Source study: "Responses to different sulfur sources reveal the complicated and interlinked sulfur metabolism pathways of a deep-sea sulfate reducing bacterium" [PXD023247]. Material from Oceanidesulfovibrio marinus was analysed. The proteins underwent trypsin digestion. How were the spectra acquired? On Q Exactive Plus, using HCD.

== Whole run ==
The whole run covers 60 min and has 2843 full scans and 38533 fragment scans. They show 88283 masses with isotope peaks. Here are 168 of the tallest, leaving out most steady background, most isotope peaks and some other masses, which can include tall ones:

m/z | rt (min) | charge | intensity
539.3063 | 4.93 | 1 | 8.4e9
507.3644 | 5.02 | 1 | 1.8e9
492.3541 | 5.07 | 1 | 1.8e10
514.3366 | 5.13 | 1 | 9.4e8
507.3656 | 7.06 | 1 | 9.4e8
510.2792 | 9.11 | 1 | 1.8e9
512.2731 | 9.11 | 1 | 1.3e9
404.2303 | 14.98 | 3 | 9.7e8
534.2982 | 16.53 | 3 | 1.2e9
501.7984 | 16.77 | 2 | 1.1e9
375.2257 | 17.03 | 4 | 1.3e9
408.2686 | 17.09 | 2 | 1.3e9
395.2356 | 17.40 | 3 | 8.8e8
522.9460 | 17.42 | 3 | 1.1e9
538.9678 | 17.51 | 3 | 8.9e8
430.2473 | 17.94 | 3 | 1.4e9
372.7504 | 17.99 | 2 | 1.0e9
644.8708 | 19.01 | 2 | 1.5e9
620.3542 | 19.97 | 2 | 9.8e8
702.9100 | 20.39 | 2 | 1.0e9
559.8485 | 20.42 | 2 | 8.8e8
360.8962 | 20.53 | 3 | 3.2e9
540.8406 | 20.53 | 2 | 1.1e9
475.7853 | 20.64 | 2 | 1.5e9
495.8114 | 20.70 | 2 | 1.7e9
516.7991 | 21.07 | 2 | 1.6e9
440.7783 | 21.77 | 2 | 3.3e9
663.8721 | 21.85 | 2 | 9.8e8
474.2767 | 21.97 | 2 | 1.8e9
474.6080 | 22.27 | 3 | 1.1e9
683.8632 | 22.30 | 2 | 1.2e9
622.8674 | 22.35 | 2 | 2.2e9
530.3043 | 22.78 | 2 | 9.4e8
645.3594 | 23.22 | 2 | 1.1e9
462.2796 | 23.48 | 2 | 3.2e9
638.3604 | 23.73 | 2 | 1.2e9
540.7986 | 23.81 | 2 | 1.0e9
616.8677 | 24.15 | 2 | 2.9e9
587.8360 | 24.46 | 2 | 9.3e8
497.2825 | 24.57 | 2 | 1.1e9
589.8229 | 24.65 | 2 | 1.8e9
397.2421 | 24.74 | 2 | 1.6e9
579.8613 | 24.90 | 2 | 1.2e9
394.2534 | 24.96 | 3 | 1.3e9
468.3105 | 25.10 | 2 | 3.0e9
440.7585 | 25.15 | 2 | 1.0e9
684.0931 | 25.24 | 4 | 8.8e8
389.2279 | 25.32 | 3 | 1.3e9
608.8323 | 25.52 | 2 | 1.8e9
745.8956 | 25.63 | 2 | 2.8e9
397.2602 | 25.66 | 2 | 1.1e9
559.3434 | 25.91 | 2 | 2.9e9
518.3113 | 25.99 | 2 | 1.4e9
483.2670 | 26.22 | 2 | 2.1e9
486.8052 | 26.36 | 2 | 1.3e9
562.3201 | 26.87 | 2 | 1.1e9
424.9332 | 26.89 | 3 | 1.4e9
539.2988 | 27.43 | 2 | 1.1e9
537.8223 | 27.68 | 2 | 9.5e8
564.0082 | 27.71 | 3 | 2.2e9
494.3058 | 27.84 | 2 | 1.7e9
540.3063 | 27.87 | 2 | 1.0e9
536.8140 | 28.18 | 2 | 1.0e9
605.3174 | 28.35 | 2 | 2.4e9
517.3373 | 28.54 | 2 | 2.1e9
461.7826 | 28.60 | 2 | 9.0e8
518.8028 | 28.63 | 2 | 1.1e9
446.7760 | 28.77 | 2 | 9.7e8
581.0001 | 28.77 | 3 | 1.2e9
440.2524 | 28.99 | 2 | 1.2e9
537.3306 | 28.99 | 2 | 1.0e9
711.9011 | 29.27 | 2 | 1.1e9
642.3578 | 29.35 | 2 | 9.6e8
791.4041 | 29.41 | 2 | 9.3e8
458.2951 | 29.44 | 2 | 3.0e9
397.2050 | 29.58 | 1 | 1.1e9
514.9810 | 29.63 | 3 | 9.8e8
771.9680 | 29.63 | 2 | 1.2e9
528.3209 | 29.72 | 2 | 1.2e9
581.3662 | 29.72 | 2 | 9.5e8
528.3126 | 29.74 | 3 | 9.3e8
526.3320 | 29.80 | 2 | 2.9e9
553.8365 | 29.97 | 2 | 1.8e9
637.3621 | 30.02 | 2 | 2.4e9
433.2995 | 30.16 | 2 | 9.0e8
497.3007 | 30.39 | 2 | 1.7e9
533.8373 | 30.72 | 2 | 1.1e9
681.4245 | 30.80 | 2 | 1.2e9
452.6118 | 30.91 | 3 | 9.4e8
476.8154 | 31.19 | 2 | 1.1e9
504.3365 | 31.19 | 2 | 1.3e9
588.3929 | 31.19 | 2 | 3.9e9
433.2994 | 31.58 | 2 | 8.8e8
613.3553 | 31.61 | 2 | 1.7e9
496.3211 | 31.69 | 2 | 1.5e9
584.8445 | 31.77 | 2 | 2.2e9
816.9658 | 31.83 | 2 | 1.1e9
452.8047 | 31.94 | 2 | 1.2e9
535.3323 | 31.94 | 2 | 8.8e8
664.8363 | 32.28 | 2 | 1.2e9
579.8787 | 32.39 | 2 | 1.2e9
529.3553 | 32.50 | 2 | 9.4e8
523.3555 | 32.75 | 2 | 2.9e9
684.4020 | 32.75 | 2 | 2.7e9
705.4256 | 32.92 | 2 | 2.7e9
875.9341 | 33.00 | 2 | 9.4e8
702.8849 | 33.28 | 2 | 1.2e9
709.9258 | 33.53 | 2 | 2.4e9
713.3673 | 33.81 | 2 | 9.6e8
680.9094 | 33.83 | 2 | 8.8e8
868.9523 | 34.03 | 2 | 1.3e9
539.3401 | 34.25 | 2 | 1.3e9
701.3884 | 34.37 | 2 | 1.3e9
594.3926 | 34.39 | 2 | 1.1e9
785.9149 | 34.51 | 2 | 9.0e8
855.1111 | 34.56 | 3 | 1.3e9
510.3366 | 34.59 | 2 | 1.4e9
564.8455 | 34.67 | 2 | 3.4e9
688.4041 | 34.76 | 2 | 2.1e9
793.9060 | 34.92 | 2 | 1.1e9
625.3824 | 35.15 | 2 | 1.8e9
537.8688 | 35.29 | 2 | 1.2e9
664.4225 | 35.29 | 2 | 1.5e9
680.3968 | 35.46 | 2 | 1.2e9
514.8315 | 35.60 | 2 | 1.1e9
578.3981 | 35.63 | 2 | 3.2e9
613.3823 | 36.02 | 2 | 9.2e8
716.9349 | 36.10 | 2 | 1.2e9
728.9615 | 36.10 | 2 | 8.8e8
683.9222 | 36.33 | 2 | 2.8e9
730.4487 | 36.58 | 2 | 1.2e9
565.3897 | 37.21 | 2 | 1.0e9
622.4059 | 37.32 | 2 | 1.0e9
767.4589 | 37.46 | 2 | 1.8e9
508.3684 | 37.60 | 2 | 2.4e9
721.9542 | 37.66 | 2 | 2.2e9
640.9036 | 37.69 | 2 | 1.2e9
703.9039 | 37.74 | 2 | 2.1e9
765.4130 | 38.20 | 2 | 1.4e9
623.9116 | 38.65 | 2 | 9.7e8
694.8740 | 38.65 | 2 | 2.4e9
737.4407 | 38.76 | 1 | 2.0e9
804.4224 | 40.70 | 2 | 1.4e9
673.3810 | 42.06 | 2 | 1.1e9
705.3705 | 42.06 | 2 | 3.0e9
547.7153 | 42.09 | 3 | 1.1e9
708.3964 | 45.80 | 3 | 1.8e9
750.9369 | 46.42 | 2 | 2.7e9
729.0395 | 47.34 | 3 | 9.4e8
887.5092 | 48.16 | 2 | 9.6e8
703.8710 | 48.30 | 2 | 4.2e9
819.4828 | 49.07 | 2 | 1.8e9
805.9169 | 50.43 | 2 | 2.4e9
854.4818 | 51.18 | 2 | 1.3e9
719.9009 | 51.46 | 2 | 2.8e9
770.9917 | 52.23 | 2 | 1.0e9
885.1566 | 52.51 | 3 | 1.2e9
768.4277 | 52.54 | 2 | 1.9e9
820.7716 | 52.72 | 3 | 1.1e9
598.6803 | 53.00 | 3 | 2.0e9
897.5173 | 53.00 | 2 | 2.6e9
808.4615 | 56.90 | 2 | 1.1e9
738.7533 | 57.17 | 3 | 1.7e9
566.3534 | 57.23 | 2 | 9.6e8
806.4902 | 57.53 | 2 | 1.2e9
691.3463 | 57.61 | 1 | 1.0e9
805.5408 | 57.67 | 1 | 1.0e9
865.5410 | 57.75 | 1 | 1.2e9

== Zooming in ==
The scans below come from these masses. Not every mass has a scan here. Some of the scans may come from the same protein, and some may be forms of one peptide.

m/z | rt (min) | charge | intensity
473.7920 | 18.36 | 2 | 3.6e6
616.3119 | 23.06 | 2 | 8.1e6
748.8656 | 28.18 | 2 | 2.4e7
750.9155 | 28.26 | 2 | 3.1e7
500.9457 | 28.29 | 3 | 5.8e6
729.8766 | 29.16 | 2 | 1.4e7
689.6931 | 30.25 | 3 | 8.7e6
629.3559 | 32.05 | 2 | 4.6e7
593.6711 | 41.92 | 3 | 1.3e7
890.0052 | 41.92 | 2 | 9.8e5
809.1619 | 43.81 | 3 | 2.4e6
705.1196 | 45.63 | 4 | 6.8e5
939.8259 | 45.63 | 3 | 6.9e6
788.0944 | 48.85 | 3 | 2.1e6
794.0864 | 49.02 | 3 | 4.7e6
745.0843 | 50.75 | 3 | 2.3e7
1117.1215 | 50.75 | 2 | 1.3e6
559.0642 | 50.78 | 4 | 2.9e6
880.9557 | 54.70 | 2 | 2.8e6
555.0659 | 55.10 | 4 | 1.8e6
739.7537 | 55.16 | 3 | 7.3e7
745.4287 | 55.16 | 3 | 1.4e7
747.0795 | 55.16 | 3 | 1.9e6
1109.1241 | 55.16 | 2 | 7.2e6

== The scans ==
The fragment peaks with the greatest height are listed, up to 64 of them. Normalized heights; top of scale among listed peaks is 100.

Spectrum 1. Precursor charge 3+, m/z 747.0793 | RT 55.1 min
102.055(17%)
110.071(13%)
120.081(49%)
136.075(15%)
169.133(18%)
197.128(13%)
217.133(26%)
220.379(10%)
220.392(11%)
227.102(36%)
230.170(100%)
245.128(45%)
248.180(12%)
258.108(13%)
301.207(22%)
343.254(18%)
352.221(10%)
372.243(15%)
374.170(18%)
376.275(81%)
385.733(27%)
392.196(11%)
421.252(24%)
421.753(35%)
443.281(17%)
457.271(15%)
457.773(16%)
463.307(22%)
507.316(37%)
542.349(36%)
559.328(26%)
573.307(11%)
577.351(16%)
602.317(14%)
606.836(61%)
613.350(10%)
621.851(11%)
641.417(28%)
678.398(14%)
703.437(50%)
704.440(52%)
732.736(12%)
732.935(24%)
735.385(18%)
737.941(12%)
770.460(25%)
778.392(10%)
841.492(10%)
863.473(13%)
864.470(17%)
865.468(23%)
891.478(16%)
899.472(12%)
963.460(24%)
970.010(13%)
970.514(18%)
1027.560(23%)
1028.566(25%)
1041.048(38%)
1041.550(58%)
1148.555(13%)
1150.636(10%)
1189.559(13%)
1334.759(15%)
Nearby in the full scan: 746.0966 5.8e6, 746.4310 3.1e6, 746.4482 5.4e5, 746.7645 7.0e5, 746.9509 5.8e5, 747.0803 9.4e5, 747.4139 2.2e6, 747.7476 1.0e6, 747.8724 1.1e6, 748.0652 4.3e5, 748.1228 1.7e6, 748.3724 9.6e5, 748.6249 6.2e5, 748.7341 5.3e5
Matched peaks: no ion series assigned
Sequence: no reliable match

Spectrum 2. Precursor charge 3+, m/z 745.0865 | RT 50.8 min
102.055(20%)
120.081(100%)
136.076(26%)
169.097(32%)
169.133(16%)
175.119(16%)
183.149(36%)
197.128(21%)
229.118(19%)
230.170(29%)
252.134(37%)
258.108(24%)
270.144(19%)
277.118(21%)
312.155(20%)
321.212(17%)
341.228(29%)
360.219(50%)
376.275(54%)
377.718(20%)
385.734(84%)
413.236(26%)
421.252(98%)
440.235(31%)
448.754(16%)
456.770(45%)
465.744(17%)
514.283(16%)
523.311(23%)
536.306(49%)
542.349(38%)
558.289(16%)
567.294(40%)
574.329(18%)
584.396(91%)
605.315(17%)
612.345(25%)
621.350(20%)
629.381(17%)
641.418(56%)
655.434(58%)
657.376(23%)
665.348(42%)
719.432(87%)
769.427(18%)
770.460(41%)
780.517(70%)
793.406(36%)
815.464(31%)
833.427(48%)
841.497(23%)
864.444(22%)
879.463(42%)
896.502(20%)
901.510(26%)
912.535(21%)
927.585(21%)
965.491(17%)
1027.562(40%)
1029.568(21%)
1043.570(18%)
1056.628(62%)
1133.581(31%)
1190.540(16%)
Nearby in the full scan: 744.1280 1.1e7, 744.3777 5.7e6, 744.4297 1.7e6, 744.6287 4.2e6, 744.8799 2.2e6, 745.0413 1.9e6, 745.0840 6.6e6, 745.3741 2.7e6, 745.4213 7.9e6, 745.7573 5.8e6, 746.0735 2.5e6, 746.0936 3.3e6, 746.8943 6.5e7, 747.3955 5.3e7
Matched peaks: 376.275 [y1] | 523.311 [y2] | 719.432 [y4] | 360.219 [y4²⁺] | 879.463 [y5] | 440.235 [y5²⁺] | 542.349 [b4] | 641.418 [b5] | 770.460 [b6] | 841.497 [b7] | 912.535 [b8] | 1027.562 [b9] | 655.434 [y4-CH4SO] | 815.464 [y5-CH4SO] | 258.108 [int(AAD)] | 102.055 [imm(E)] | 230.170 [whole tag]
Sequence: [+229.1629]-AAAVVEAADLTLC[+57.0215]PVM[+15.9949]K[+229.1629]
P(correct): 0.99
From: Molybdopterin oxidoreductase (E8L03_08255, A0ABX6NFB7)
Likely interfering peptide: [+229.1629]-VEM[+15.9949]LDPLAEDWDANLTR, 3+, precursor 745.04. Ions: 175.119 [y1] | 574.329 [y5] | 605.315 [b3] | 833.427 [b5] | 1043.570 [b7] | 1190.540 [y10]

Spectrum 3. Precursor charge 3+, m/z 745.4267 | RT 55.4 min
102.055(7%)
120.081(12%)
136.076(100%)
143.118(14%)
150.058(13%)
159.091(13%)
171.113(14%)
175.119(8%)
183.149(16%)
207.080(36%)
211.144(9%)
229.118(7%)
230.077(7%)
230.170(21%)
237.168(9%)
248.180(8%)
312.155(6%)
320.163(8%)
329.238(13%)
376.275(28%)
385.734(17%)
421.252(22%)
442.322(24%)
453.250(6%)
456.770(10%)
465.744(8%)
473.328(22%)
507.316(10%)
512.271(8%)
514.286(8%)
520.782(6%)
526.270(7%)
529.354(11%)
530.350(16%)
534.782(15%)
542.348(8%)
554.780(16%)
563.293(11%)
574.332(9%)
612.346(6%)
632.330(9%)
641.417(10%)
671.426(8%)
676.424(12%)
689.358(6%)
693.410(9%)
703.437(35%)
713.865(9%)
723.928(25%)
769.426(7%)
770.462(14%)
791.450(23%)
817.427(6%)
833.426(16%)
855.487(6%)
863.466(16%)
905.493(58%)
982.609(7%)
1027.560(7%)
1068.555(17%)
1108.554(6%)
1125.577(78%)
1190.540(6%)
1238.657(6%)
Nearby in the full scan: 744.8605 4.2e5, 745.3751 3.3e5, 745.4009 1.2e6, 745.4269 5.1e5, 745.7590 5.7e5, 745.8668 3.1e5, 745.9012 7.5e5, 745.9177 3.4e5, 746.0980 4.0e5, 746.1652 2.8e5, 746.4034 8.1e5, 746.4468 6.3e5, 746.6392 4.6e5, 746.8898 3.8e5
Matched peaks: 376.275 [y1] | 542.348 [b4] | 641.417 [b5] | 770.462 [b6] | 1027.560 [b9] | 102.055 [imm(E)] | 230.170 [whole tag]
Sequence: [+229.1629]-AAAVVEAADLTLC[+57.0215]PVM[+15.9949]K[+229.1629] via the M+1 peak
P(correct): 0.50
Could also be: [+229.1629]-AAAVVEAADLTLC[+57.0215]P[+15.9949]VMK[+229.1629] via the M+1 peak, 0.10; other, 0.40
From: Molybdopterin oxidoreductase (E8L03_08255, A0ABX6NFB7), if the peptide is right

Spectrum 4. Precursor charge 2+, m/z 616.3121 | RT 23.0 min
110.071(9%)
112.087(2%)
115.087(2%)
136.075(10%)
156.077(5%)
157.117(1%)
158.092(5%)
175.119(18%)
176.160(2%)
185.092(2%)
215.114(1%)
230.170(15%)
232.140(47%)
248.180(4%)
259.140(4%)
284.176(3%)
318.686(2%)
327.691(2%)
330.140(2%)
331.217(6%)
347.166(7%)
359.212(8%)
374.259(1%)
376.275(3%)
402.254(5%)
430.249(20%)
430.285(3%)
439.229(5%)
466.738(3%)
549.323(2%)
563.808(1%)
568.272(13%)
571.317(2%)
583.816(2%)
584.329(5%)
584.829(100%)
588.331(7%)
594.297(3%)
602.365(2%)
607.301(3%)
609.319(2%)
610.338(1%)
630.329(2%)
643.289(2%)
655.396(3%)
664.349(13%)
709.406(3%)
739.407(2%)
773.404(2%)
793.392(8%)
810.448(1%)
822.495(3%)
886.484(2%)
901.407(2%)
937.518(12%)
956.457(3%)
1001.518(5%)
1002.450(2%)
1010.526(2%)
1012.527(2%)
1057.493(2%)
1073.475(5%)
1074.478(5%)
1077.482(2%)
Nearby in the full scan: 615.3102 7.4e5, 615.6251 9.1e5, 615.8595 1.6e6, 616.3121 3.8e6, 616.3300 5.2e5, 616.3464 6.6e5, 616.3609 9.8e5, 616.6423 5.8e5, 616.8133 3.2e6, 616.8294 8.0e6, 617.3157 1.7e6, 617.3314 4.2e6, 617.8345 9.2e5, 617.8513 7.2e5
Matched peaks: 175.119 [y1] | 439.229 [y3] | 568.272 [y4] | 901.407 [y7] | 331.217 [b1] | 402.254 [b2] | 549.323 [b3] | 664.349 [b4] | 793.392 [b5] | 956.457 [b6] | 1057.493 [b7] | 158.092 [y1-NH3] | 259.140 [y2-NH3] | 374.259 [a2] | 607.301 [precursor-H2O²⁺] | 112.087 [imm(R-NH3)] | 136.075 [imm(Y)] | 230.170 [whole tag]
Sequence: [+229.1629]-TAFDEYTR
P(correct): 0.99
From: Molybdopterin oxidoreductase (E8L03_08255, A0ABX6NFB7)

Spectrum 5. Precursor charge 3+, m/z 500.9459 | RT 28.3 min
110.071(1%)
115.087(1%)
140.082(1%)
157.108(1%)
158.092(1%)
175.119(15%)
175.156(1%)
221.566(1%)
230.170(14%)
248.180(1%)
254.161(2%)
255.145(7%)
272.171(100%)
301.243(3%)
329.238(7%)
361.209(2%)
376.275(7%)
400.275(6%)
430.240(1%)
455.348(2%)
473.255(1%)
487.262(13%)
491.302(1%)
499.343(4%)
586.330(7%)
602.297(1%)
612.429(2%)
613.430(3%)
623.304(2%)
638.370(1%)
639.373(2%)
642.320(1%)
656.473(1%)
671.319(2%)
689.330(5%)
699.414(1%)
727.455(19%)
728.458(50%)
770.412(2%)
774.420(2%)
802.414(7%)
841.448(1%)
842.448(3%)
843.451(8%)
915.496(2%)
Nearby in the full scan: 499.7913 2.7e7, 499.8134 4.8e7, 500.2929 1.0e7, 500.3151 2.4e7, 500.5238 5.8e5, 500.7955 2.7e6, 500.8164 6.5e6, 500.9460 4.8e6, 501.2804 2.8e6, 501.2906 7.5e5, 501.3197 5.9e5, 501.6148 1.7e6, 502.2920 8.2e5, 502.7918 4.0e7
Matched peaks: 175.119 [y1] | 272.171 [y2] | 430.240 [y4] | 487.262 [y5] | 586.330 [y6] | 699.414 [y7] | 473.255 [b2] | 602.297 [b3] | 689.330 [b4] | 802.414 [b5] | 915.496 [b6] | 157.108 [y1-H2O] | 158.092 [y1-NH3] | 254.161 [y2-H2O] | 255.145 [y2-NH3] | 671.319 [b4-H2O] | 774.420 [a5] | 230.170 [whole tag]
Sequence: [+229.1629]-QDESLLVGASPR
P(correct): 0.99
From: MoxR family ATPase (E8L03_00260, A0ABX6NA22)

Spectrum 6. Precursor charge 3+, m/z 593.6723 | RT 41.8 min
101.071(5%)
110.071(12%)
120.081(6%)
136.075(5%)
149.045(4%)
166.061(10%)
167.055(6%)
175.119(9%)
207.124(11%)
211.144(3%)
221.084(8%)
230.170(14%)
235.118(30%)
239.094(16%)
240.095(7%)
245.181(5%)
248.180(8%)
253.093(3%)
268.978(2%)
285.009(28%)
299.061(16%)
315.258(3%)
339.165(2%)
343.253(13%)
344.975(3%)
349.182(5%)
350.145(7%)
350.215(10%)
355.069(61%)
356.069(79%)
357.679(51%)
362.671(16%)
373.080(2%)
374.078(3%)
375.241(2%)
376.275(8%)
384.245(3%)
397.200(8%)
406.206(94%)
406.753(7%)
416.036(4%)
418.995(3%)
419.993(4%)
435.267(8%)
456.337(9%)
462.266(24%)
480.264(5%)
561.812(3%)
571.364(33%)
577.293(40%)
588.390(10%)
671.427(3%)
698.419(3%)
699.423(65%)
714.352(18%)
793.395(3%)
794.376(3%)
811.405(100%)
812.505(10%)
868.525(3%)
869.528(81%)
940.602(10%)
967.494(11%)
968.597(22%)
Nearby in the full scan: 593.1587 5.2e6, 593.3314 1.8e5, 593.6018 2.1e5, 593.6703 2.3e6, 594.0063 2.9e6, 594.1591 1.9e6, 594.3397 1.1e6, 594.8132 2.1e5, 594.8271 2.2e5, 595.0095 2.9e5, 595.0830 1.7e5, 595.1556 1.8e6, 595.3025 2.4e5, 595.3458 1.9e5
Matched peaks: 175.119 [y1] | 349.182 [y3] | 462.266 [y4] | 577.293 [y5] | 714.352 [y6] | 357.679 [y6²⁺] | 811.405 [y7] | 406.206 [y7²⁺] | 967.494 [y9] | 343.253 [b1] | 456.337 [b2] | 571.364 [b3] | 699.423 [b4] | 812.505 [b5] | 869.528 [b6] | 968.597 [b7] | 793.395 [y7-H2O] | 794.376 [y7-NH3] | 397.200 [y7-H2O²⁺] | 315.258 [a1] | 671.427 [a4] | 940.602 [a7] | 207.124 [int(PH-CO)] | 235.118 [int(PH)] | 253.093 [int(HD)] | 350.145 [int(PHD)] | 101.071 [imm(Q)] | 110.071 [imm(H)] | 230.170 [whole tag]
Sequence: [+229.1629]-ILDQLGVPHDLSSR
P(correct): 0.99
From: Flavin prenyltransferase UbiX (ubiX, A0ABX6NK58)

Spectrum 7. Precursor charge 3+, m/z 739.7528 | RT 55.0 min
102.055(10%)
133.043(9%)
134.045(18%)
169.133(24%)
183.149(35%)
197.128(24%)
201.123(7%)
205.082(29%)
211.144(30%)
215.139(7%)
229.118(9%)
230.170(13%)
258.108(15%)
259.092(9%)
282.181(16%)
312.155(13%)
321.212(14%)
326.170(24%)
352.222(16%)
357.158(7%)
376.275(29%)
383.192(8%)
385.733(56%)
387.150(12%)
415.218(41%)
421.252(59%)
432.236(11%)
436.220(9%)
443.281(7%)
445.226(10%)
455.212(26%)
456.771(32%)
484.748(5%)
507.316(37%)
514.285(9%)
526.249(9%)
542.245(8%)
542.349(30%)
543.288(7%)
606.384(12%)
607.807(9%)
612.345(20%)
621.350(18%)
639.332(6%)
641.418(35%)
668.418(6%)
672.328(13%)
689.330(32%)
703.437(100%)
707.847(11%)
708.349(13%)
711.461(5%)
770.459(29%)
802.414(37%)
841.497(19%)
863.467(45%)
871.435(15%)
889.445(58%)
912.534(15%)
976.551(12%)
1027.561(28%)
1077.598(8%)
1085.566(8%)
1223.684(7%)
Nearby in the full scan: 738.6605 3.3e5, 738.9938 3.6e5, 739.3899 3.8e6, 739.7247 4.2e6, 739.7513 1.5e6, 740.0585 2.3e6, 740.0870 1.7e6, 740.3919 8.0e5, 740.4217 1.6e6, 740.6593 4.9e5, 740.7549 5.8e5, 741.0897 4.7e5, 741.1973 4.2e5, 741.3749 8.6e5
Compared with scan 2, the neutral mass is about 16.00 Da lighter. Recurring here: that scan's b4, b5, b6, b7, b8, b9 and y1. Shifted by that mass, divided by the ion's charge: scan 2's y2 to 507.316, y4 to 703.437, y4²⁺ to 352.222, y5 to 863.467, y5²⁺ to 432.236.
Matched peaks: 376.275 [y1] | 507.316 [y2] | 606.384 [y3] | 703.437 [y4] | 352.222 [y4²⁺] | 863.467 [y5] | 432.236 [y5²⁺] | 976.551 [y6] | 1077.598 [y7] | 443.281 [b3] | 542.349 [b4] | 641.418 [b5] | 770.459 [b6] | 841.497 [b7] | 912.534 [b8] | 1027.561 [b9] | 1223.684 [b11-H2O] | 258.108 [int(AAD)] | 357.158 [int(C[+57.0215]PV)] | 387.150 [int(EAAD)] | 102.055 [imm(E)] | 133.043 [imm(C(cam))] | 230.170 [whole tag]
Sequence: [+229.1629]-AAAVVEAADLTLC[+57.0215]PVMK[+229.1629]
P(correct): 0.99
From: Molybdopterin oxidoreductase (E8L03_08255, A0ABX6NFB7)

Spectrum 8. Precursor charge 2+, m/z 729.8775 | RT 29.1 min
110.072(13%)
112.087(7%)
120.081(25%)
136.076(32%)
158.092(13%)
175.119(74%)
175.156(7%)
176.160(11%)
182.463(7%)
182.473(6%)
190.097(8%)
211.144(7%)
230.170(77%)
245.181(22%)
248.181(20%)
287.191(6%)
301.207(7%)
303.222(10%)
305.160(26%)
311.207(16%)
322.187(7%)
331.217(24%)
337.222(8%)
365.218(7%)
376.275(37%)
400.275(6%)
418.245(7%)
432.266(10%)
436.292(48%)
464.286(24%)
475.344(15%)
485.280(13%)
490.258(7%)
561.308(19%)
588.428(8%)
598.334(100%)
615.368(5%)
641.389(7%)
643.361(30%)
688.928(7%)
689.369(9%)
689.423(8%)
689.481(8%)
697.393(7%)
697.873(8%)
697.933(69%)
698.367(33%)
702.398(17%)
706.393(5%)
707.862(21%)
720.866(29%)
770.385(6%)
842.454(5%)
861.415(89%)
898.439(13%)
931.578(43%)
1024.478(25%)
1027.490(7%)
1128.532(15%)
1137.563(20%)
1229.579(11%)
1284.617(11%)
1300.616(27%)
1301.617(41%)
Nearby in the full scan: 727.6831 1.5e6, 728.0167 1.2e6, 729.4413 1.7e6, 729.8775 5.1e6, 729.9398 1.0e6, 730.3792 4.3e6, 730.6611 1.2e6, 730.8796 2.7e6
Matched peaks: 175.119 [y1] | 322.187 [y2] | 598.334 [y4] | 770.385 [y6] | 898.439 [y7] | 1027.490 [y8] | 1128.532 [y9] | 331.217 [b1] | 432.266 [b2] | 561.308 [b3] | 689.369 [b4] | 861.415 [b6] | 1024.478 [b7] | 1137.563 [b8] | 158.092 [y1-NH3] | 305.160 [y2-NH3] | 418.245 [y3-NH3] | 303.222 [a1] | 720.866 [precursor-H2O²⁺] | 112.087 [imm(R-NH3)] | 120.081 [imm(F)] | 136.076 [imm(Y)] | 230.170 [whole tag]
Sequence: [+229.1629]-TTEQGDYLFR
P(correct): 0.99
From: MerR family transcriptional regulator (DQK91_14945, A0A6P1ZEB9)

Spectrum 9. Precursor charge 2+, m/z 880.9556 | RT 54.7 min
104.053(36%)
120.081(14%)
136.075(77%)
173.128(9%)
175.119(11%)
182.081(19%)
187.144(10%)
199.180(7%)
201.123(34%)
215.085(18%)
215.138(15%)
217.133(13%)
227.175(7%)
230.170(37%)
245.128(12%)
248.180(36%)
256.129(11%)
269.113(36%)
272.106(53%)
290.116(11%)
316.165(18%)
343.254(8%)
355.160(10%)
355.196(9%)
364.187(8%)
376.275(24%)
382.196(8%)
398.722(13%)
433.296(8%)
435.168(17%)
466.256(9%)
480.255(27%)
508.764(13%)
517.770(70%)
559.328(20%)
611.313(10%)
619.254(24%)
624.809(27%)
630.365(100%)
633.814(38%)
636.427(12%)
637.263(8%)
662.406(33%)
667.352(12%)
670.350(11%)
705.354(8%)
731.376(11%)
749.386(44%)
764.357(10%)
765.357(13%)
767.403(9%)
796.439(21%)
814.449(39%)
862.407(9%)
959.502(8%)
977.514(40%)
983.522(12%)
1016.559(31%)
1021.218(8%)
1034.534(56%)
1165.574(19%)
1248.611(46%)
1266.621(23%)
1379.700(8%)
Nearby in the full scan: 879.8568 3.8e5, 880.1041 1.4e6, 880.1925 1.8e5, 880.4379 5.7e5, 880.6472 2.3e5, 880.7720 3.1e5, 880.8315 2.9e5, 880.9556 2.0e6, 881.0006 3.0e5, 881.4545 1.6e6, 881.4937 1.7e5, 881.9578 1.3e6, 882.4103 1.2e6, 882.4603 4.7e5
Matched peaks: 182.081 [y1] | 269.113 [y2] | 382.196 [y3] | 343.254 [b1] | 559.328 [b3] | 630.365 [b4] | 814.449 [b6] | 977.514 [b7] | 1034.534 [b8] | 1165.574 [b9] | 1266.621 [b10] | 1379.700 [b11] | 364.187 [y3-H2O] | 796.439 [b6-H2O] | 959.502 [b7-H2O] | 1248.611 [b10-H2O] | 173.128 [int(LS-CO)] | 187.144 [int(TI-CO)] | 199.180 [int(IL-CO)] | 201.123 [int(LS)] | 215.138 [int(TI)] | 227.175 [int(IL)] | 256.129 [int(APS)] | 272.106 [int(GMT-H2O)] | 290.116 [int(GMT)] | 637.263 [int(PSYGMT)] | 104.053 [imm(M)] | 136.075 [imm(Y)] | 230.170 [whole tag]
Sequence: [+229.1629]-LSEAPSYGMTILSY
P(correct): 0.99
From: ParA family protein (DQK91_04135, A0A6P1ZN73)

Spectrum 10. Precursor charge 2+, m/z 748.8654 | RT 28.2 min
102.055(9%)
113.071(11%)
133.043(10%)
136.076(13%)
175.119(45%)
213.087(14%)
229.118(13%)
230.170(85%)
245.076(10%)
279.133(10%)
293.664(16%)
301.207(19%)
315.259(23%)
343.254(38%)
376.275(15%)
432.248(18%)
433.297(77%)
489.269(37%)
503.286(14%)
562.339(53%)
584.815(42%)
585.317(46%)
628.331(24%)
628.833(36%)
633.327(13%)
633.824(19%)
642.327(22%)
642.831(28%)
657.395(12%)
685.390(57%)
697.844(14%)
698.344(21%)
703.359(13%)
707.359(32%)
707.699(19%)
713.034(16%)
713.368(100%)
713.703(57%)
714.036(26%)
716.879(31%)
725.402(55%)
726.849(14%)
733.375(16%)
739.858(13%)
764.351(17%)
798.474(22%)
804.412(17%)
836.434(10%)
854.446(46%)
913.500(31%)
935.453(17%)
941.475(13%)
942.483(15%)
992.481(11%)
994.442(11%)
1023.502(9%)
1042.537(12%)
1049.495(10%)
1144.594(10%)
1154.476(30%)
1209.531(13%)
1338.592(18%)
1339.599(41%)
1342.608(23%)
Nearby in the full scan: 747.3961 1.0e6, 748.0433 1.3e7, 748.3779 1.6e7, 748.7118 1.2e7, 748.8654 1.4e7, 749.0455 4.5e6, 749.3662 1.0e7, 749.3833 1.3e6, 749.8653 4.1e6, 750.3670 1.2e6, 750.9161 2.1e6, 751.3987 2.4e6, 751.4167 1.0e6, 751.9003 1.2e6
Matched peaks: 175.119 [y1] | 764.351 [y7] | 994.442 [y9] | 1154.476 [y10] | 343.254 [b1] | 503.286 [b2] | 733.375 [b4] | 804.412 [b5] | 935.453 [b6] | 992.481 [b7] | 1049.495 [b8] | 1209.531 [b9] | 315.259 [a1] | 739.858 [precursor-H2O²⁺] | 102.055 [imm(E)] | 133.043 [imm(C(cam))] | 230.170 [whole tag]
Sequence: [+229.1629]-LC[+57.0215]TEAMGGC[+57.0215]IR
P(correct): 0.99
From: histidine kinase (DQK91_14225, A0A6P1ZHX9)

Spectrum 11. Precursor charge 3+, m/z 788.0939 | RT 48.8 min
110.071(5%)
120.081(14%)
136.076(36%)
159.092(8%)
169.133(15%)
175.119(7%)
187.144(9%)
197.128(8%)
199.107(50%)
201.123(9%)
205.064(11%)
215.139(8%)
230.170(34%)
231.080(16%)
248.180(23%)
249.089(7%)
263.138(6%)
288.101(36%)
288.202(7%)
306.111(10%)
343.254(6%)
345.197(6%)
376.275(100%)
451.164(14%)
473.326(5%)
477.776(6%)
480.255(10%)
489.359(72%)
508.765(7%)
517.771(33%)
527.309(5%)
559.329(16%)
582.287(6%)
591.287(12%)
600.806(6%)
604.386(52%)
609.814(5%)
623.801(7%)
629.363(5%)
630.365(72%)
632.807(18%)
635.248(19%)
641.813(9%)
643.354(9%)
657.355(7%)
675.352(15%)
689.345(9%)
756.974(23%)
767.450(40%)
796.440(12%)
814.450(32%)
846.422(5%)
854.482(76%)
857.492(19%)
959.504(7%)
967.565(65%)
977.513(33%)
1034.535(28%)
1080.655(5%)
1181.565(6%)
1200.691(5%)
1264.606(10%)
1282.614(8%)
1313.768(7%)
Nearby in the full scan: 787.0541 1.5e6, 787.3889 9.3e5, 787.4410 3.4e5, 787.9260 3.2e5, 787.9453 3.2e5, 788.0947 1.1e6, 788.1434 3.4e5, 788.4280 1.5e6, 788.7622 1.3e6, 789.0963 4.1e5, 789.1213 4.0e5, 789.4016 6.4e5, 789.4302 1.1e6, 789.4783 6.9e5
Against scan 9, the neutral mass is about 601.36 Da heavier. The peaks in common include that scan's b1, b3, b4, b6, b7 and b8.
Matched peaks: 376.275 [y1] | 489.359 [y2] | 604.386 [y3] | 767.450 [y4] | 854.482 [y5] | 967.565 [y6] | 1080.655 [y7] | 343.254 [b1] | 559.329 [b3] | 630.365 [b4] | 814.450 [b6] | 977.513 [b7] | 1034.535 [b8] | 1181.565 [b9] | 1282.614 [b10] | 796.440 [b6-H2O] | 959.504 [b7-H2O] | 1264.606 [b10-H2O] | 187.144 [int(TI-CO)] | 197.128 [int(TI-H2O)] | 201.123 [int(LS)] | 205.064 [int(GM[+15.9949])] | 215.139 [int(TI)] | 231.080 [int(M[+15.9949]T-H2O)] | 249.089 [int(M[+15.9949]T)] | 288.101 [int(GM[+15.9949]T-H2O)] | 306.111 [int(GM[+15.9949]T)] | 136.076 [imm(Y)] | 230.170 [whole tag]
Sequence: [+229.1629]-LSEAPSYGM[+15.9949]TILSYDIK[+229.1629]
P(correct): 0.99
From: ParA family protein (DQK91_04135, A0A6P1ZN73)

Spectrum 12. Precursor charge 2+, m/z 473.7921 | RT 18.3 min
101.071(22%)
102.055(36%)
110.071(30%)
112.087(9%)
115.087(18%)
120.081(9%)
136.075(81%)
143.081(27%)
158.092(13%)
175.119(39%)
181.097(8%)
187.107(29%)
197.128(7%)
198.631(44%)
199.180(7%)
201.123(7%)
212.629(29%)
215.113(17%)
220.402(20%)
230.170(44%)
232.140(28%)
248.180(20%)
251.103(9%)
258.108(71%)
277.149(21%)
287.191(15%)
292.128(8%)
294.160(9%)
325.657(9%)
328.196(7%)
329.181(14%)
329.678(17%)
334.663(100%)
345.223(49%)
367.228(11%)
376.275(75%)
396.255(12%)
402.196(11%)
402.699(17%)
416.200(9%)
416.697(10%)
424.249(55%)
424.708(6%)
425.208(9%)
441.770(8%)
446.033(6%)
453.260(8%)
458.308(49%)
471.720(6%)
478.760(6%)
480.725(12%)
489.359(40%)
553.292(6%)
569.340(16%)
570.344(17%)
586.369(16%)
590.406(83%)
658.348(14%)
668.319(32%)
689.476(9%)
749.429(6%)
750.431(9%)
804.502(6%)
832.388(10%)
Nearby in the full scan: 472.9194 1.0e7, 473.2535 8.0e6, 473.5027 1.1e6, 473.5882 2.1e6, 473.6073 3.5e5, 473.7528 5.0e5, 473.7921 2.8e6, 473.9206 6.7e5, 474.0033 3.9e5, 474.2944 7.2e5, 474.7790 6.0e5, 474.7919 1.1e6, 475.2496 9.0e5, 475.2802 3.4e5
Matched peaks: 376.275 [y1] | 489.359 [y2] | 590.406 [y3] | 689.476 [y4] | 804.502 [y5] | 143.081 [b2] | 258.108 [b3] | 553.292 [b6-H2O] | 115.087 [a2] | 230.170 [whole tag]
Sequence: AADVTLK[+229.1629]
P(correct): 0.98
From: Flavin prenyltransferase UbiX (ubiX, A0ABX6NK58)

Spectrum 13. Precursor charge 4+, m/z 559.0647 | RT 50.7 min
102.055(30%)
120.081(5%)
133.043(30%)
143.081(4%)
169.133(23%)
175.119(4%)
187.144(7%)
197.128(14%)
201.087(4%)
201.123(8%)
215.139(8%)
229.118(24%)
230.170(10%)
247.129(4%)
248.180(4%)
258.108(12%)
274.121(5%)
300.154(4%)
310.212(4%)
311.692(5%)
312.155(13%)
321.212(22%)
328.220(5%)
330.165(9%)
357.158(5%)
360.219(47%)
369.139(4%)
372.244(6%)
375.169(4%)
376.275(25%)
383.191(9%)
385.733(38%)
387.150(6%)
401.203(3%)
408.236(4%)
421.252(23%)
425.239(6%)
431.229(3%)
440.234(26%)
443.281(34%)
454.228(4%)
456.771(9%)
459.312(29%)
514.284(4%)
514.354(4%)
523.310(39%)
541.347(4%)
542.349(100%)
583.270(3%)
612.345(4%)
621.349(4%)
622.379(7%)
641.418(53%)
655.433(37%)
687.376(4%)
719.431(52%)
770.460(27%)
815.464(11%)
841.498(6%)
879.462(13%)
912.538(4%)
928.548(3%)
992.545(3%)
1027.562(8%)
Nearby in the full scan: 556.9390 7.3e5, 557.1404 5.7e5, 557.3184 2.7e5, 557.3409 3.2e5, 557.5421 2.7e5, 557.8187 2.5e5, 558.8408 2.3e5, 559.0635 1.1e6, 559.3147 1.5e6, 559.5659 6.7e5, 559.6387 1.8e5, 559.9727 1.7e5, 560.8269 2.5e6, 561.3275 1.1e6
The same neutral mass as scan 2, at another charge and at about the same time. The peaks in common include that scan's b8, b9, y1, y2, y4, y4²⁺, y5 and y5²⁺.
Matched peaks: 376.275 [y1] | 523.310 [y2] | 622.379 [y3] | 311.692 [y3²⁺] | 719.431 [y4] | 360.219 [y4²⁺] | 879.462 [y5] | 440.234 [y5²⁺] | 992.545 [y6] | 372.244 [b2] | 443.281 [b3] | 542.349 [b4] | 641.418 [b5] | 770.460 [b6] | 841.498 [b7] | 912.538 [b8] | 1027.562 [b9] | 459.312 [y2-CH4SO] | 655.433 [y4-CH4SO] | 328.220 [y4-CH4SO²⁺] | 815.464 [y5-CH4SO] | 408.236 [y5-CH4SO²⁺] | 928.548 [y6-CH4SO] | 514.354 [a4] | 143.081 [int(AA)] | 169.133 [int(PV-CO)] | 187.144 [int(LT-CO)] | 197.128 [int(PV)] | 201.087 [int(EA)] | 201.123 [int(VE-CO)] | 215.139 [int(LT)] | 229.118 [int(VE)] | 258.108 [int(AAD)] | 274.121 [int(LC[+57.0215])] | 300.154 [int(VEA)] | 312.155 [int(DLT-H2O)] | 330.165 [int(DLT)] | 357.158 [int(C[+57.0215]PV)] | 375.169 [int(TLC[+57.0215])] | 387.150 [int(EAAD)] | 401.203 [int(ADLT)] | 102.055 [imm(E)] | 133.043 [imm(C(cam))] | 230.170 [whole tag]
Sequence: [+229.1629]-AAAVVEAADLTLC[+57.0215]PVM[+15.9949]K[+229.1629]
P(correct): 0.99
From: Molybdopterin oxidoreductase (E8L03_08255, A0ABX6NFB7)

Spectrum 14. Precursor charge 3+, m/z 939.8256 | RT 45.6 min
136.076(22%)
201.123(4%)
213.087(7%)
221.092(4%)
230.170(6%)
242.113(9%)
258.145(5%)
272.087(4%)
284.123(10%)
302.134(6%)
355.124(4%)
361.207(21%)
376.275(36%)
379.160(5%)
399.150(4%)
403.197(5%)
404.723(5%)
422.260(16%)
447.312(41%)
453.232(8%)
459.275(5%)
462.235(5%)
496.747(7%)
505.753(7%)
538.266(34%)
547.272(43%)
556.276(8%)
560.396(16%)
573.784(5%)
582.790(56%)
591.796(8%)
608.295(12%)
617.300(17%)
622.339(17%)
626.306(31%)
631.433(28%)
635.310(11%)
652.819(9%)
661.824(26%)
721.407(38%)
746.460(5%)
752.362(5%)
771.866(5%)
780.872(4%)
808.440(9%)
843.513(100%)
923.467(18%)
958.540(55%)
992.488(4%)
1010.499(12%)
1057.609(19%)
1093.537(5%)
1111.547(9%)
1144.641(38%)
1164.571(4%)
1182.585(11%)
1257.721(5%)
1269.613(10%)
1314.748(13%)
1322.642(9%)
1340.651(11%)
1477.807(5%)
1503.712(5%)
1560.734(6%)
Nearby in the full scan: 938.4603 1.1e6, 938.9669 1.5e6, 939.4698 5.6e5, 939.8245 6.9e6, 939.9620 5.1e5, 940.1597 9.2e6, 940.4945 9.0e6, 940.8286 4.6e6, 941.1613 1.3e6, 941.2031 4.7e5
Matched peaks: 376.275 [y1] | 447.312 [y2] | 560.396 [y3] | 631.433 [y4] | 746.460 [y5] | 843.513 [y6] | 422.260 [y6²⁺] | 958.540 [y7] | 1057.609 [y8] | 1144.641 [y9] | 1257.721 [y10] | 1314.748 [y11] | 1477.807 [y12] | 459.275 [b3] | 622.339 [b4] | 721.407 [b5] | 808.440 [b6] | 923.467 [b7] | 1010.499 [b8] | 1111.547 [b9] | 1182.585 [b10] | 1269.613 [b11] | 1340.651 [b12] | 1503.712 [b13] | 1560.734 [b14] | 992.488 [b8-H2O] | 1093.537 [b9-H2O] | 1164.571 [b10-H2O] | 1322.642 [b12-H2O] | 201.123 [int(IS)] | 213.087 [int(DP)] | 221.092 [int(YG)] | 258.145 [int(GIS)] | 284.123 [int(PDA)] | 302.134 [int(VSD)] | 379.160 [int(SAYG)] | 399.150 [int(DPDA)] | 136.076 [imm(Y)] | 230.170 [whole tag]
Sequence: [+229.1629]-GATYVSDSTASAYGISVDPDALAK[+229.1629]
P(correct): 0.99
From: Molybdopterin oxidoreductase (E8L03_08255, A0ABX6NFB7)

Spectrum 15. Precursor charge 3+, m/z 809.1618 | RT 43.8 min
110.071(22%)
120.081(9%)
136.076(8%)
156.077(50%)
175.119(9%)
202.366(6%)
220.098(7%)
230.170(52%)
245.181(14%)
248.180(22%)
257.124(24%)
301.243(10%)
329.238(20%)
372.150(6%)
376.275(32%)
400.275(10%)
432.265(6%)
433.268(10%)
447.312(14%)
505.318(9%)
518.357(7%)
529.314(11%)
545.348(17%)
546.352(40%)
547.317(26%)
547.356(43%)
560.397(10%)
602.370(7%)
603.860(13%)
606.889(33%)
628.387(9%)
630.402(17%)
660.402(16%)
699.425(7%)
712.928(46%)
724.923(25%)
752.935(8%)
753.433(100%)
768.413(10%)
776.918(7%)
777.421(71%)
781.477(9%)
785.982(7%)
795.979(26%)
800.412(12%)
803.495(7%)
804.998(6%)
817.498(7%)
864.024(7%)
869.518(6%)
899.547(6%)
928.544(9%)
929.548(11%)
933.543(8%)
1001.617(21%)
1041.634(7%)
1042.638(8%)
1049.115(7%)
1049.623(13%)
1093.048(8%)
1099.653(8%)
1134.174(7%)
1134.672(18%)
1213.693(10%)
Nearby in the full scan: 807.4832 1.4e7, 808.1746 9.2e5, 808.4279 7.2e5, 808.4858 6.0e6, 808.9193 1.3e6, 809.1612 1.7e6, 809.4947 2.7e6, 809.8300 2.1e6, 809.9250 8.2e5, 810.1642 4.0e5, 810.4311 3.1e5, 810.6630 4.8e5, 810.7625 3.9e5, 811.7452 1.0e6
Matched peaks: 376.275 [y1] | 447.312 [y2] | 560.397 [y3] | 817.498 [y5] | 1001.617 [y7] | 1213.693 [y9] | 785.982 [y10²⁺] | 864.024 [y12²⁺] | 899.547 [y13²⁺] | 1049.115 [y16²⁺] | 329.238 [b1] | 400.275 [b2] | 529.314 [b3] | 628.387 [b4] | 699.425 [b5] | 606.889 [b8²⁺] | 712.928 [b10²⁺] | 933.543 [b14²⁺] | 795.979 [b12-H2O²⁺] | 301.243 [a1] | 230.170 [whole tag] | 1049.623 [y16²⁺ 13C]
Sequence: [+229.1629]-VAEVAGVK[+229.1629]PDALQEIAK[+229.1629]
P(correct): 0.99
From: Molybdopterin oxidoreductase (E8L03_08255, A0ABX6NFB7)

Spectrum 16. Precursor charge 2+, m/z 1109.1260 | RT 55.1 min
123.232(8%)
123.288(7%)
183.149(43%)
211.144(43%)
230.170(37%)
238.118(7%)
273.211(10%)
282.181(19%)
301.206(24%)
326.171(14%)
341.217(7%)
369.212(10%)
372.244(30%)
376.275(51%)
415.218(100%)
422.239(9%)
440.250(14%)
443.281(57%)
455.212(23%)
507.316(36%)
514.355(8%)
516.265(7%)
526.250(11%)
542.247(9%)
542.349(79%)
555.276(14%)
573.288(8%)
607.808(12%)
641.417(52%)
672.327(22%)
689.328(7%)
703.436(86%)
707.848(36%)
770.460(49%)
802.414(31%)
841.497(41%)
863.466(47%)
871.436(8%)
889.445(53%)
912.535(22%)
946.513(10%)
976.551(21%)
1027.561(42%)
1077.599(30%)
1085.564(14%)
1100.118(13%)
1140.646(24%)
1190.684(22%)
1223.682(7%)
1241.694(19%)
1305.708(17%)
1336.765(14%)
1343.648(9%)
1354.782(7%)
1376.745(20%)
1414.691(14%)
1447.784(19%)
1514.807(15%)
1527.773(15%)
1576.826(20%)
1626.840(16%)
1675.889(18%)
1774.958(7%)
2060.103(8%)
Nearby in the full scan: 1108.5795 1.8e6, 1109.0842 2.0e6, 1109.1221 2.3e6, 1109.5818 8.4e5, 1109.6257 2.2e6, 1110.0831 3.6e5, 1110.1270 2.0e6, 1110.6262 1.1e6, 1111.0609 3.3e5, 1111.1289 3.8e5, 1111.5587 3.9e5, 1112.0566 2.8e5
The same neutral mass as scan 7, in a different charge state and at about the same time. Shared peaks include scan 7's b8, b9, y1, y2, y4, y5, y6 and y7.
Matched peaks: 376.275 [y1] | 507.316 [y2] | 703.436 [y4] | 863.466 [y5] | 976.551 [y6] | 1077.599 [y7] | 1190.684 [y8] | 1305.708 [y9] | 1376.745 [y10] | 1447.784 [y11] | 1576.826 [y12] | 1675.889 [y13] | 1774.958 [y14] | 301.206 [b1] | 372.244 [b2] | 443.281 [b3] | 542.349 [b4] | 641.417 [b5] | 770.460 [b6] | 841.497 [b7] | 912.535 [b8] | 1027.561 [b9] | 1140.646 [b10] | 1241.694 [b11] | 1354.782 [b12] | 1514.807 [b13] | 1223.682 [b11-H2O] | 1336.765 [b12-H2O] | 273.211 [a1] | 514.355 [a4] | 1100.118 [precursor-H2O²⁺] | 341.217 [int(AAVV)] | 230.170 [whole tag]
Sequence: [+229.1629]-AAAVVEAADLTLC[+57.0215]PVMK[+229.1629]
P(correct): 0.99
From: Molybdopterin oxidoreductase (E8L03_08255, A0ABX6NFB7)

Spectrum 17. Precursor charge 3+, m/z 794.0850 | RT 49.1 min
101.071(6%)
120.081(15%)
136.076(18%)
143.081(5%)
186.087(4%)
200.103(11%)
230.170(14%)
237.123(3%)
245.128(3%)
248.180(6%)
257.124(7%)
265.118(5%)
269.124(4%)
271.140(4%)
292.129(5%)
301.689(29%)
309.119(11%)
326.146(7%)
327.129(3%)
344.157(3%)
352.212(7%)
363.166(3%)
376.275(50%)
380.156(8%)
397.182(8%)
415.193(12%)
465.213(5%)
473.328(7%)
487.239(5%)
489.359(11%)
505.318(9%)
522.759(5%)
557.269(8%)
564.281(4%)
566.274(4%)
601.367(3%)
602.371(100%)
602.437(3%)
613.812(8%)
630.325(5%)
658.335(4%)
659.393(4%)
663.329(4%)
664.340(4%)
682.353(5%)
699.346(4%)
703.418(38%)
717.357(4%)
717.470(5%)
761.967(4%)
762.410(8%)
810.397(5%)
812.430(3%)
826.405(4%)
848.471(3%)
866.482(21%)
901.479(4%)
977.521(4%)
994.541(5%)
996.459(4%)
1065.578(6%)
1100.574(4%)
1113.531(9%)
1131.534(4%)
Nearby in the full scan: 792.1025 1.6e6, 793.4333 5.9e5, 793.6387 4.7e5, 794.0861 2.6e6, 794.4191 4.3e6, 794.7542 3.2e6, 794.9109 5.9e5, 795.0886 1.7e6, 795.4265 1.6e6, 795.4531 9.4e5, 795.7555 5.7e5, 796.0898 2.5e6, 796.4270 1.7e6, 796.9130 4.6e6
Matched peaks: 376.275 [y1] | 505.318 [y2] | 602.371 [y3] | 301.689 [y3²⁺] | 703.418 [y4] | 352.212 [y4²⁺] | 866.482 [y5] | 994.541 [y6] | 1065.578 [y7] | 186.087 [b2] | 257.124 [b3] | 344.157 [b4] | 415.193 [b5] | 682.353 [b8] | 826.405 [b10] | 1131.534 [b13] | 848.471 [y5-H2O] | 977.521 [y6-NH3] | 326.146 [b4-H2O] | 327.129 [b4-NH3] | 397.182 [b5-H2O] | 664.340 [b8-H2O] | 1113.531 [b13-H2O] | 101.071 [a1] | 143.081 [int(AA)] | 200.103 [int(AQ)] | 237.123 [int(YT-CO)] | 265.118 [int(YT)] | 271.140 [int(AAQ)] | 292.129 [int(QY)] | 363.166 [int(AQY)] | 120.081 [imm(F)] | 136.076 [imm(Y)] | 230.170 [whole tag]
Sequence: QGASAPGLSGFASLAAQYTPEK[+229.1629]
P(correct): 0.99
From: Molybdopterin oxidoreductase (E8L03_08255, A0ABX6NFB7)

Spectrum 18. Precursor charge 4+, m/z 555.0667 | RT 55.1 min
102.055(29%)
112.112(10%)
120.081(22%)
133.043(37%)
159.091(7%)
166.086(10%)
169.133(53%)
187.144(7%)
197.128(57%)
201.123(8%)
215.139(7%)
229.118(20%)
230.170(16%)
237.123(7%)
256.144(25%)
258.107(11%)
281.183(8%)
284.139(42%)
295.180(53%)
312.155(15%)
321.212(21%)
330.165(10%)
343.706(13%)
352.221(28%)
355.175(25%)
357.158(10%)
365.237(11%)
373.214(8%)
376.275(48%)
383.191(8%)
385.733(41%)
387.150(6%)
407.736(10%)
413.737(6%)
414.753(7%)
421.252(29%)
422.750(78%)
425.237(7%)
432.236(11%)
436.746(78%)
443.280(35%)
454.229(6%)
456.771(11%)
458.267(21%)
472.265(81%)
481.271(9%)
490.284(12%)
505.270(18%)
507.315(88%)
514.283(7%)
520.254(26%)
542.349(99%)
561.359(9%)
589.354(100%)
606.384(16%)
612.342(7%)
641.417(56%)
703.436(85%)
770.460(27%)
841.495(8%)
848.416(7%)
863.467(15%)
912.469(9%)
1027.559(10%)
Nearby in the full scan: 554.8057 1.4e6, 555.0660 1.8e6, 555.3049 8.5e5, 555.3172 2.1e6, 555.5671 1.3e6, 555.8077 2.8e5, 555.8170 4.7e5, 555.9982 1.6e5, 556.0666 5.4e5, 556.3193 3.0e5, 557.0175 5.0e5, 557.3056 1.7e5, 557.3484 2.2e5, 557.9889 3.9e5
The same neutral mass as scan 16, at another charge and at about the same time. Recurring here: scan 16's b5, b6, b7, b9, y1, y2, y4 and y5.
Matched peaks: 376.275 [y1] | 507.315 [y2] | 606.384 [y3] | 703.436 [y4] | 352.221 [y4²⁺] | 863.467 [y5] | 432.236 [y5²⁺] | 443.280 [b3] | 542.349 [b4] | 641.417 [b5] | 770.460 [b6] | 841.495 [b7] | 1027.559 [b9] | 490.284 [y2-NH3] | 589.354 [y3-NH3] | 295.180 [y3-NH3²⁺] | 343.706 [y4-NH3²⁺] | 169.133 [int(PV-CO)] | 187.144 [int(LT-CO)] | 197.128 [int(PV)] | 201.123 [int(VE-CO)] | 215.139 [int(LT)] | 229.118 [int(VE)] | 258.107 [int(AAD)] | 312.155 [int(DLT-H2O)] | 330.165 [int(DLT)] | 357.158 [int(C[+57.0215]PV)] | 387.150 [int(EAAD)] | 102.055 [imm(E)] | 133.043 [imm(C(cam))] | 230.170 [whole tag]
Sequence: [+229.1629]-AAAVVEAADLTLC[+57.0215]PVMK[+229.1629]
P(correct): 0.99
From: Molybdopterin oxidoreductase (E8L03_08255, A0ABX6NFB7)

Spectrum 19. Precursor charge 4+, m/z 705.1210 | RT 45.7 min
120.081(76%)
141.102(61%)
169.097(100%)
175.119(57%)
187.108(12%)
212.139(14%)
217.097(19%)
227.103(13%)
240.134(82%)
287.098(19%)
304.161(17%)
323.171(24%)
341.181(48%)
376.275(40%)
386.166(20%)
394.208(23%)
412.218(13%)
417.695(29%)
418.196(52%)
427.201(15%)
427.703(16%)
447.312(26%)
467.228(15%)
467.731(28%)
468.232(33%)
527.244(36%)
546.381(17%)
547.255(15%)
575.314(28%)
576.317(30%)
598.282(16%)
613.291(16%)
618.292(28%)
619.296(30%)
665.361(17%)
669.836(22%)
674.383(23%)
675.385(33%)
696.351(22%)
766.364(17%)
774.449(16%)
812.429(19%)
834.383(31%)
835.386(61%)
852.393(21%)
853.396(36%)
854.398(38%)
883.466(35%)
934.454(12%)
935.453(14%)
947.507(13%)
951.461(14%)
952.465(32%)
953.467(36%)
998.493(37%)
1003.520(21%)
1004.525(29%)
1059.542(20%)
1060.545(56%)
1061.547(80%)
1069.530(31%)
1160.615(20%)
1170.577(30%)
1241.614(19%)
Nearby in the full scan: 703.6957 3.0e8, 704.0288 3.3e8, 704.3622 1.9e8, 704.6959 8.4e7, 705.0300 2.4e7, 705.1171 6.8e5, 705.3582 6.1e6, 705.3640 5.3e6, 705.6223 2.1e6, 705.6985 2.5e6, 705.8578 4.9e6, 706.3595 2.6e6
Matched peaks: 376.275 [y1] | 447.312 [y2]
Sequence: [+229.1629]-GATYVSDSTASAYGISVDPDALAK[+229.1629]
P(correct): 0.60
Could also be: other, 0.40
From: Molybdopterin oxidoreductase (E8L03_08255, A0ABX6NFB7), if the peptide is right
Likely interfering peptide: [+229.1629]-DSDAFSVVGGGDVVSAIER, 3+, precursor 703.70. Ions: 175.119 [y1] | 304.161 [y2] | 547.255 [b3] | 575.314 [y5] | 618.292 [b4] | 674.383 [y6] | 852.393 [b6] | 951.461 [b7] | 1059.542 [y11]

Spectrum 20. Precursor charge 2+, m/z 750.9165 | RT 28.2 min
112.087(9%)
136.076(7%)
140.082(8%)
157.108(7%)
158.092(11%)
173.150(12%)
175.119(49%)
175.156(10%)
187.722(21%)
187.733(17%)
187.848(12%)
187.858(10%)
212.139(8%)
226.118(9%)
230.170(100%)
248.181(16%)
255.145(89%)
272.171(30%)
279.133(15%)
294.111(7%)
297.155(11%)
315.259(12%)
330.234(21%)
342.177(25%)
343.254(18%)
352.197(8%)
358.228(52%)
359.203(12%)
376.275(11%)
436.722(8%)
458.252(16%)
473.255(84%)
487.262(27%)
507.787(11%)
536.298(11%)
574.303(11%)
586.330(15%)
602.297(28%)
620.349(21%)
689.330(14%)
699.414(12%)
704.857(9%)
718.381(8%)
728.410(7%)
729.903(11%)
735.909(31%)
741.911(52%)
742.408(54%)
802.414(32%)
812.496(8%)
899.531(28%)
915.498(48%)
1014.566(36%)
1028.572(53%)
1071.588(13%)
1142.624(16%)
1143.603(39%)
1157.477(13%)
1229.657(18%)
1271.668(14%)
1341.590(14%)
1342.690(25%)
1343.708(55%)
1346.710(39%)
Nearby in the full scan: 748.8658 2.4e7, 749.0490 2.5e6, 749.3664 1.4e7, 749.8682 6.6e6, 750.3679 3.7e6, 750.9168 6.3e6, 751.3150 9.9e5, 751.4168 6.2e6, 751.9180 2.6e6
Same neutral mass as scan 5, in a different charge state and at about the same time. Shared peaks include that scan's b4, b5, b6, y1, y2, y5, y6 and y7.
Matched peaks: 175.119 [y1] | 272.171 [y2] | 359.203 [y3] | 487.262 [y5] | 586.330 [y6] | 699.414 [y7] | 812.496 [y8] | 899.531 [y9] | 1028.572 [y10] | 1143.603 [y11] | 358.228 [b1] | 473.255 [b2] | 602.297 [b3] | 689.330 [b4] | 802.414 [b5] | 915.498 [b6] | 1014.566 [b7] | 1071.588 [b8] | 1142.624 [b9] | 1229.657 [b10] | 157.108 [y1-H2O] | 158.092 [y1-NH3] | 255.145 [y2-NH3] | 342.177 [y3-NH3] | 330.234 [a1] | 574.303 [a3] | 741.911 [precursor-H2O²⁺] | 742.408 [precursor-NH3²⁺] | 112.087 [imm(R-NH3)] | 230.170 [whole tag]
Sequence: [+229.1629]-QDESLLVGASPR
P(correct): 0.99
From: MoxR family ATPase (E8L03_00260, A0ABX6NA22)

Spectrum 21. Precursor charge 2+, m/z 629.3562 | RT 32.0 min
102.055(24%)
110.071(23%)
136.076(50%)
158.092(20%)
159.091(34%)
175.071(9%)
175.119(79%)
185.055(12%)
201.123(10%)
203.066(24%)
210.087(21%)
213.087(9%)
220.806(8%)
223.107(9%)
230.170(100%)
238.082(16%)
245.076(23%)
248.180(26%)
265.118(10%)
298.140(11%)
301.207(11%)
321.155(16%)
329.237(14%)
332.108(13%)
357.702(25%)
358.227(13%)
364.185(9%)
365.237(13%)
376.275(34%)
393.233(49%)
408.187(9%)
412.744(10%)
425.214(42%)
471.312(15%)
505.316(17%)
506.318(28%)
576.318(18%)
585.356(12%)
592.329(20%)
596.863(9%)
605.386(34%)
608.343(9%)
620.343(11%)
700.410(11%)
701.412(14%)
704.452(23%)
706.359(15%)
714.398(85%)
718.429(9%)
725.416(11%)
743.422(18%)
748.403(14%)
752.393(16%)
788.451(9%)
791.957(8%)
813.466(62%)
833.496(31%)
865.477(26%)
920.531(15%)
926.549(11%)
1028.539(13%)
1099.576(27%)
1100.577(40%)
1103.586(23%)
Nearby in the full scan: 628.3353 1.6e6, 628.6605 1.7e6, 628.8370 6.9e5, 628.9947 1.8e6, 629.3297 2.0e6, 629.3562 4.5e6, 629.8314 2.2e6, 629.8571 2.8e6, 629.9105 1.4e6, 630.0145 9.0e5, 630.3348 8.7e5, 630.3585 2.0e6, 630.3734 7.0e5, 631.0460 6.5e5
Matched peaks: 175.119 [y1] | 425.214 [y3] | 752.393 [y6] | 865.477 [y7] | 393.233 [b1] | 506.318 [b2] | 605.386 [b3] | 704.452 [b4] | 833.496 [b5] | 920.531 [b6] | 158.092 [y1-NH3] | 321.155 [y2-NH3] | 408.187 [y3-NH3] | 365.237 [a1] | 102.055 [imm(E)] | 136.076 [imm(Y)] | 230.170 [whole tag]
Sequence: [+229.1629]-YIVVESYR
P(correct): 0.99
From: SAM-dependent methyltransferase (DQK91_07725, A0A6P1ZKL2)

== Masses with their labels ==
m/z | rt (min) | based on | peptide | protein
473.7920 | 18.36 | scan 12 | AADVTLK[+229.1629] | ubiX
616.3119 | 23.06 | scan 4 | [+229.1629]-TAFDEYTR | Molybdopterin oxidoreductase (A0ABX6NFB7)
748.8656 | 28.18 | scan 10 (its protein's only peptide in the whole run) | [+229.1629]-LC[+57.0215]TEAMGGC[+57.0215]IR | histidine kinase (A0A6P1ZHX9) (rests on one peptide)
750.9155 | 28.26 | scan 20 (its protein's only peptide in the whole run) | [+229.1629]-QDESLLVGASPR | MoxR family ATPase (A0ABX6NA22) (rests on one peptide)
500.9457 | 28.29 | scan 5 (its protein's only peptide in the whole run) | [+229.1629]-QDESLLVGASPR | MoxR family ATPase (A0ABX6NA22) (rests on one peptide)
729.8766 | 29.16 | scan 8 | [+229.1629]-TTEQGDYLFR | MerR family transcriptional regulator (A0A6P1ZEB9)
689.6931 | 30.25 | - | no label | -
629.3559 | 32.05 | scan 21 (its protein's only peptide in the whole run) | [+229.1629]-YIVVESYR | SAM-dependent methyltransferase (A0A6P1ZKL2) (rests on one peptide)
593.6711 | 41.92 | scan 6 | [+229.1629]-ILDQLGVPHDLSSR | ubiX
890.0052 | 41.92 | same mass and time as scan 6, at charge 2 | [+229.1629]-ILDQLGVPHDLSSR | ubiX
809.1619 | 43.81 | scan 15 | [+229.1629]-VAEVAGVK[+229.1629]PDALQEIAK[+229.1629] | Molybdopterin oxidoreductase (A0ABX6NFB7)
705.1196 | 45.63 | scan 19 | [+229.1629]-GATYVSDSTASAYGISVDPDALAK[+229.1629] (uncertain) | Molybdopterin oxidoreductase (A0ABX6NFB7), if the peptide is right
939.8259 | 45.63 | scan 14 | [+229.1629]-GATYVSDSTASAYGISVDPDALAK[+229.1629] | Molybdopterin oxidoreductase (A0ABX6NFB7)
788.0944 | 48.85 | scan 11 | [+229.1629]-LSEAPSYGM[+15.9949]TILSYDIK[+229.1629] | ParA family protein (A0A6P1ZN73)
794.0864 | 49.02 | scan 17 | QGASAPGLSGFASLAAQYTPEK[+229.1629] | Molybdopterin oxidoreductase (A0ABX6NFB7)
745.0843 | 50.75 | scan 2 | [+229.1629]-AAAVVEAADLTLC[+57.0215]PVM[+15.9949]K[+229.1629] | Molybdopterin oxidoreductase (A0ABX6NFB7)
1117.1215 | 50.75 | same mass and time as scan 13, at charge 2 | [+229.1629]-AAAVVEAADLTLC[+57.0215]PVM[+15.9949]K[+229.1629] | Molybdopterin oxidoreductase (A0ABX6NFB7)
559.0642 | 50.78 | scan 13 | [+229.1629]-AAAVVEAADLTLC[+57.0215]PVM[+15.9949]K[+229.1629] | Molybdopterin oxidoreductase (A0ABX6NFB7)
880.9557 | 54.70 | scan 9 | [+229.1629]-LSEAPSYGMTILSY | ParA family protein (A0A6P1ZN73)
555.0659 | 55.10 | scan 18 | [+229.1629]-AAAVVEAADLTLC[+57.0215]PVMK[+229.1629] | Molybdopterin oxidoreductase (A0ABX6NFB7)
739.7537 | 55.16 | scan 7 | [+229.1629]-AAAVVEAADLTLC[+57.0215]PVMK[+229.1629] | Molybdopterin oxidoreductase (A0ABX6NFB7)
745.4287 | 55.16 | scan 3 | [+229.1629]-AAAVVEAADLTLC[+57.0215]PVM[+15.9949]K[+229.1629] via the M+1 peak (uncertain) | Molybdopterin oxidoreductase (A0ABX6NFB7), if the peptide is right
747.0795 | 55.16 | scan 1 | no label | -
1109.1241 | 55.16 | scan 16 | [+229.1629]-AAAVVEAADLTLC[+57.0215]PVMK[+229.1629] | Molybdopterin oxidoreductase (A0ABX6NFB7)

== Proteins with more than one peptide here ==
- Scans 2, 4, 7, 13, 14, 15, 16, 17 and 18: 5 peptides of Molybdopterin oxidoreductase (E8L03_08255, A0ABX6NFB7). These scans cover residues 278-316, 519-559 and 640-647 of its 680 residues. Scans 3 and 19 may belong here too.
- Scans 6 and 12: 2 peptides of Flavin prenyltransferase UbiX (ubiX, A0ABX6NK58). These scans cover residues 113-119 and 176-189 of its 192 residues.
- Scans 9 and 11: 2 peptides of ParA family protein (DQK91_04135, A0A6P1ZN73). These scans cover residues 219-235 of its 259 residues.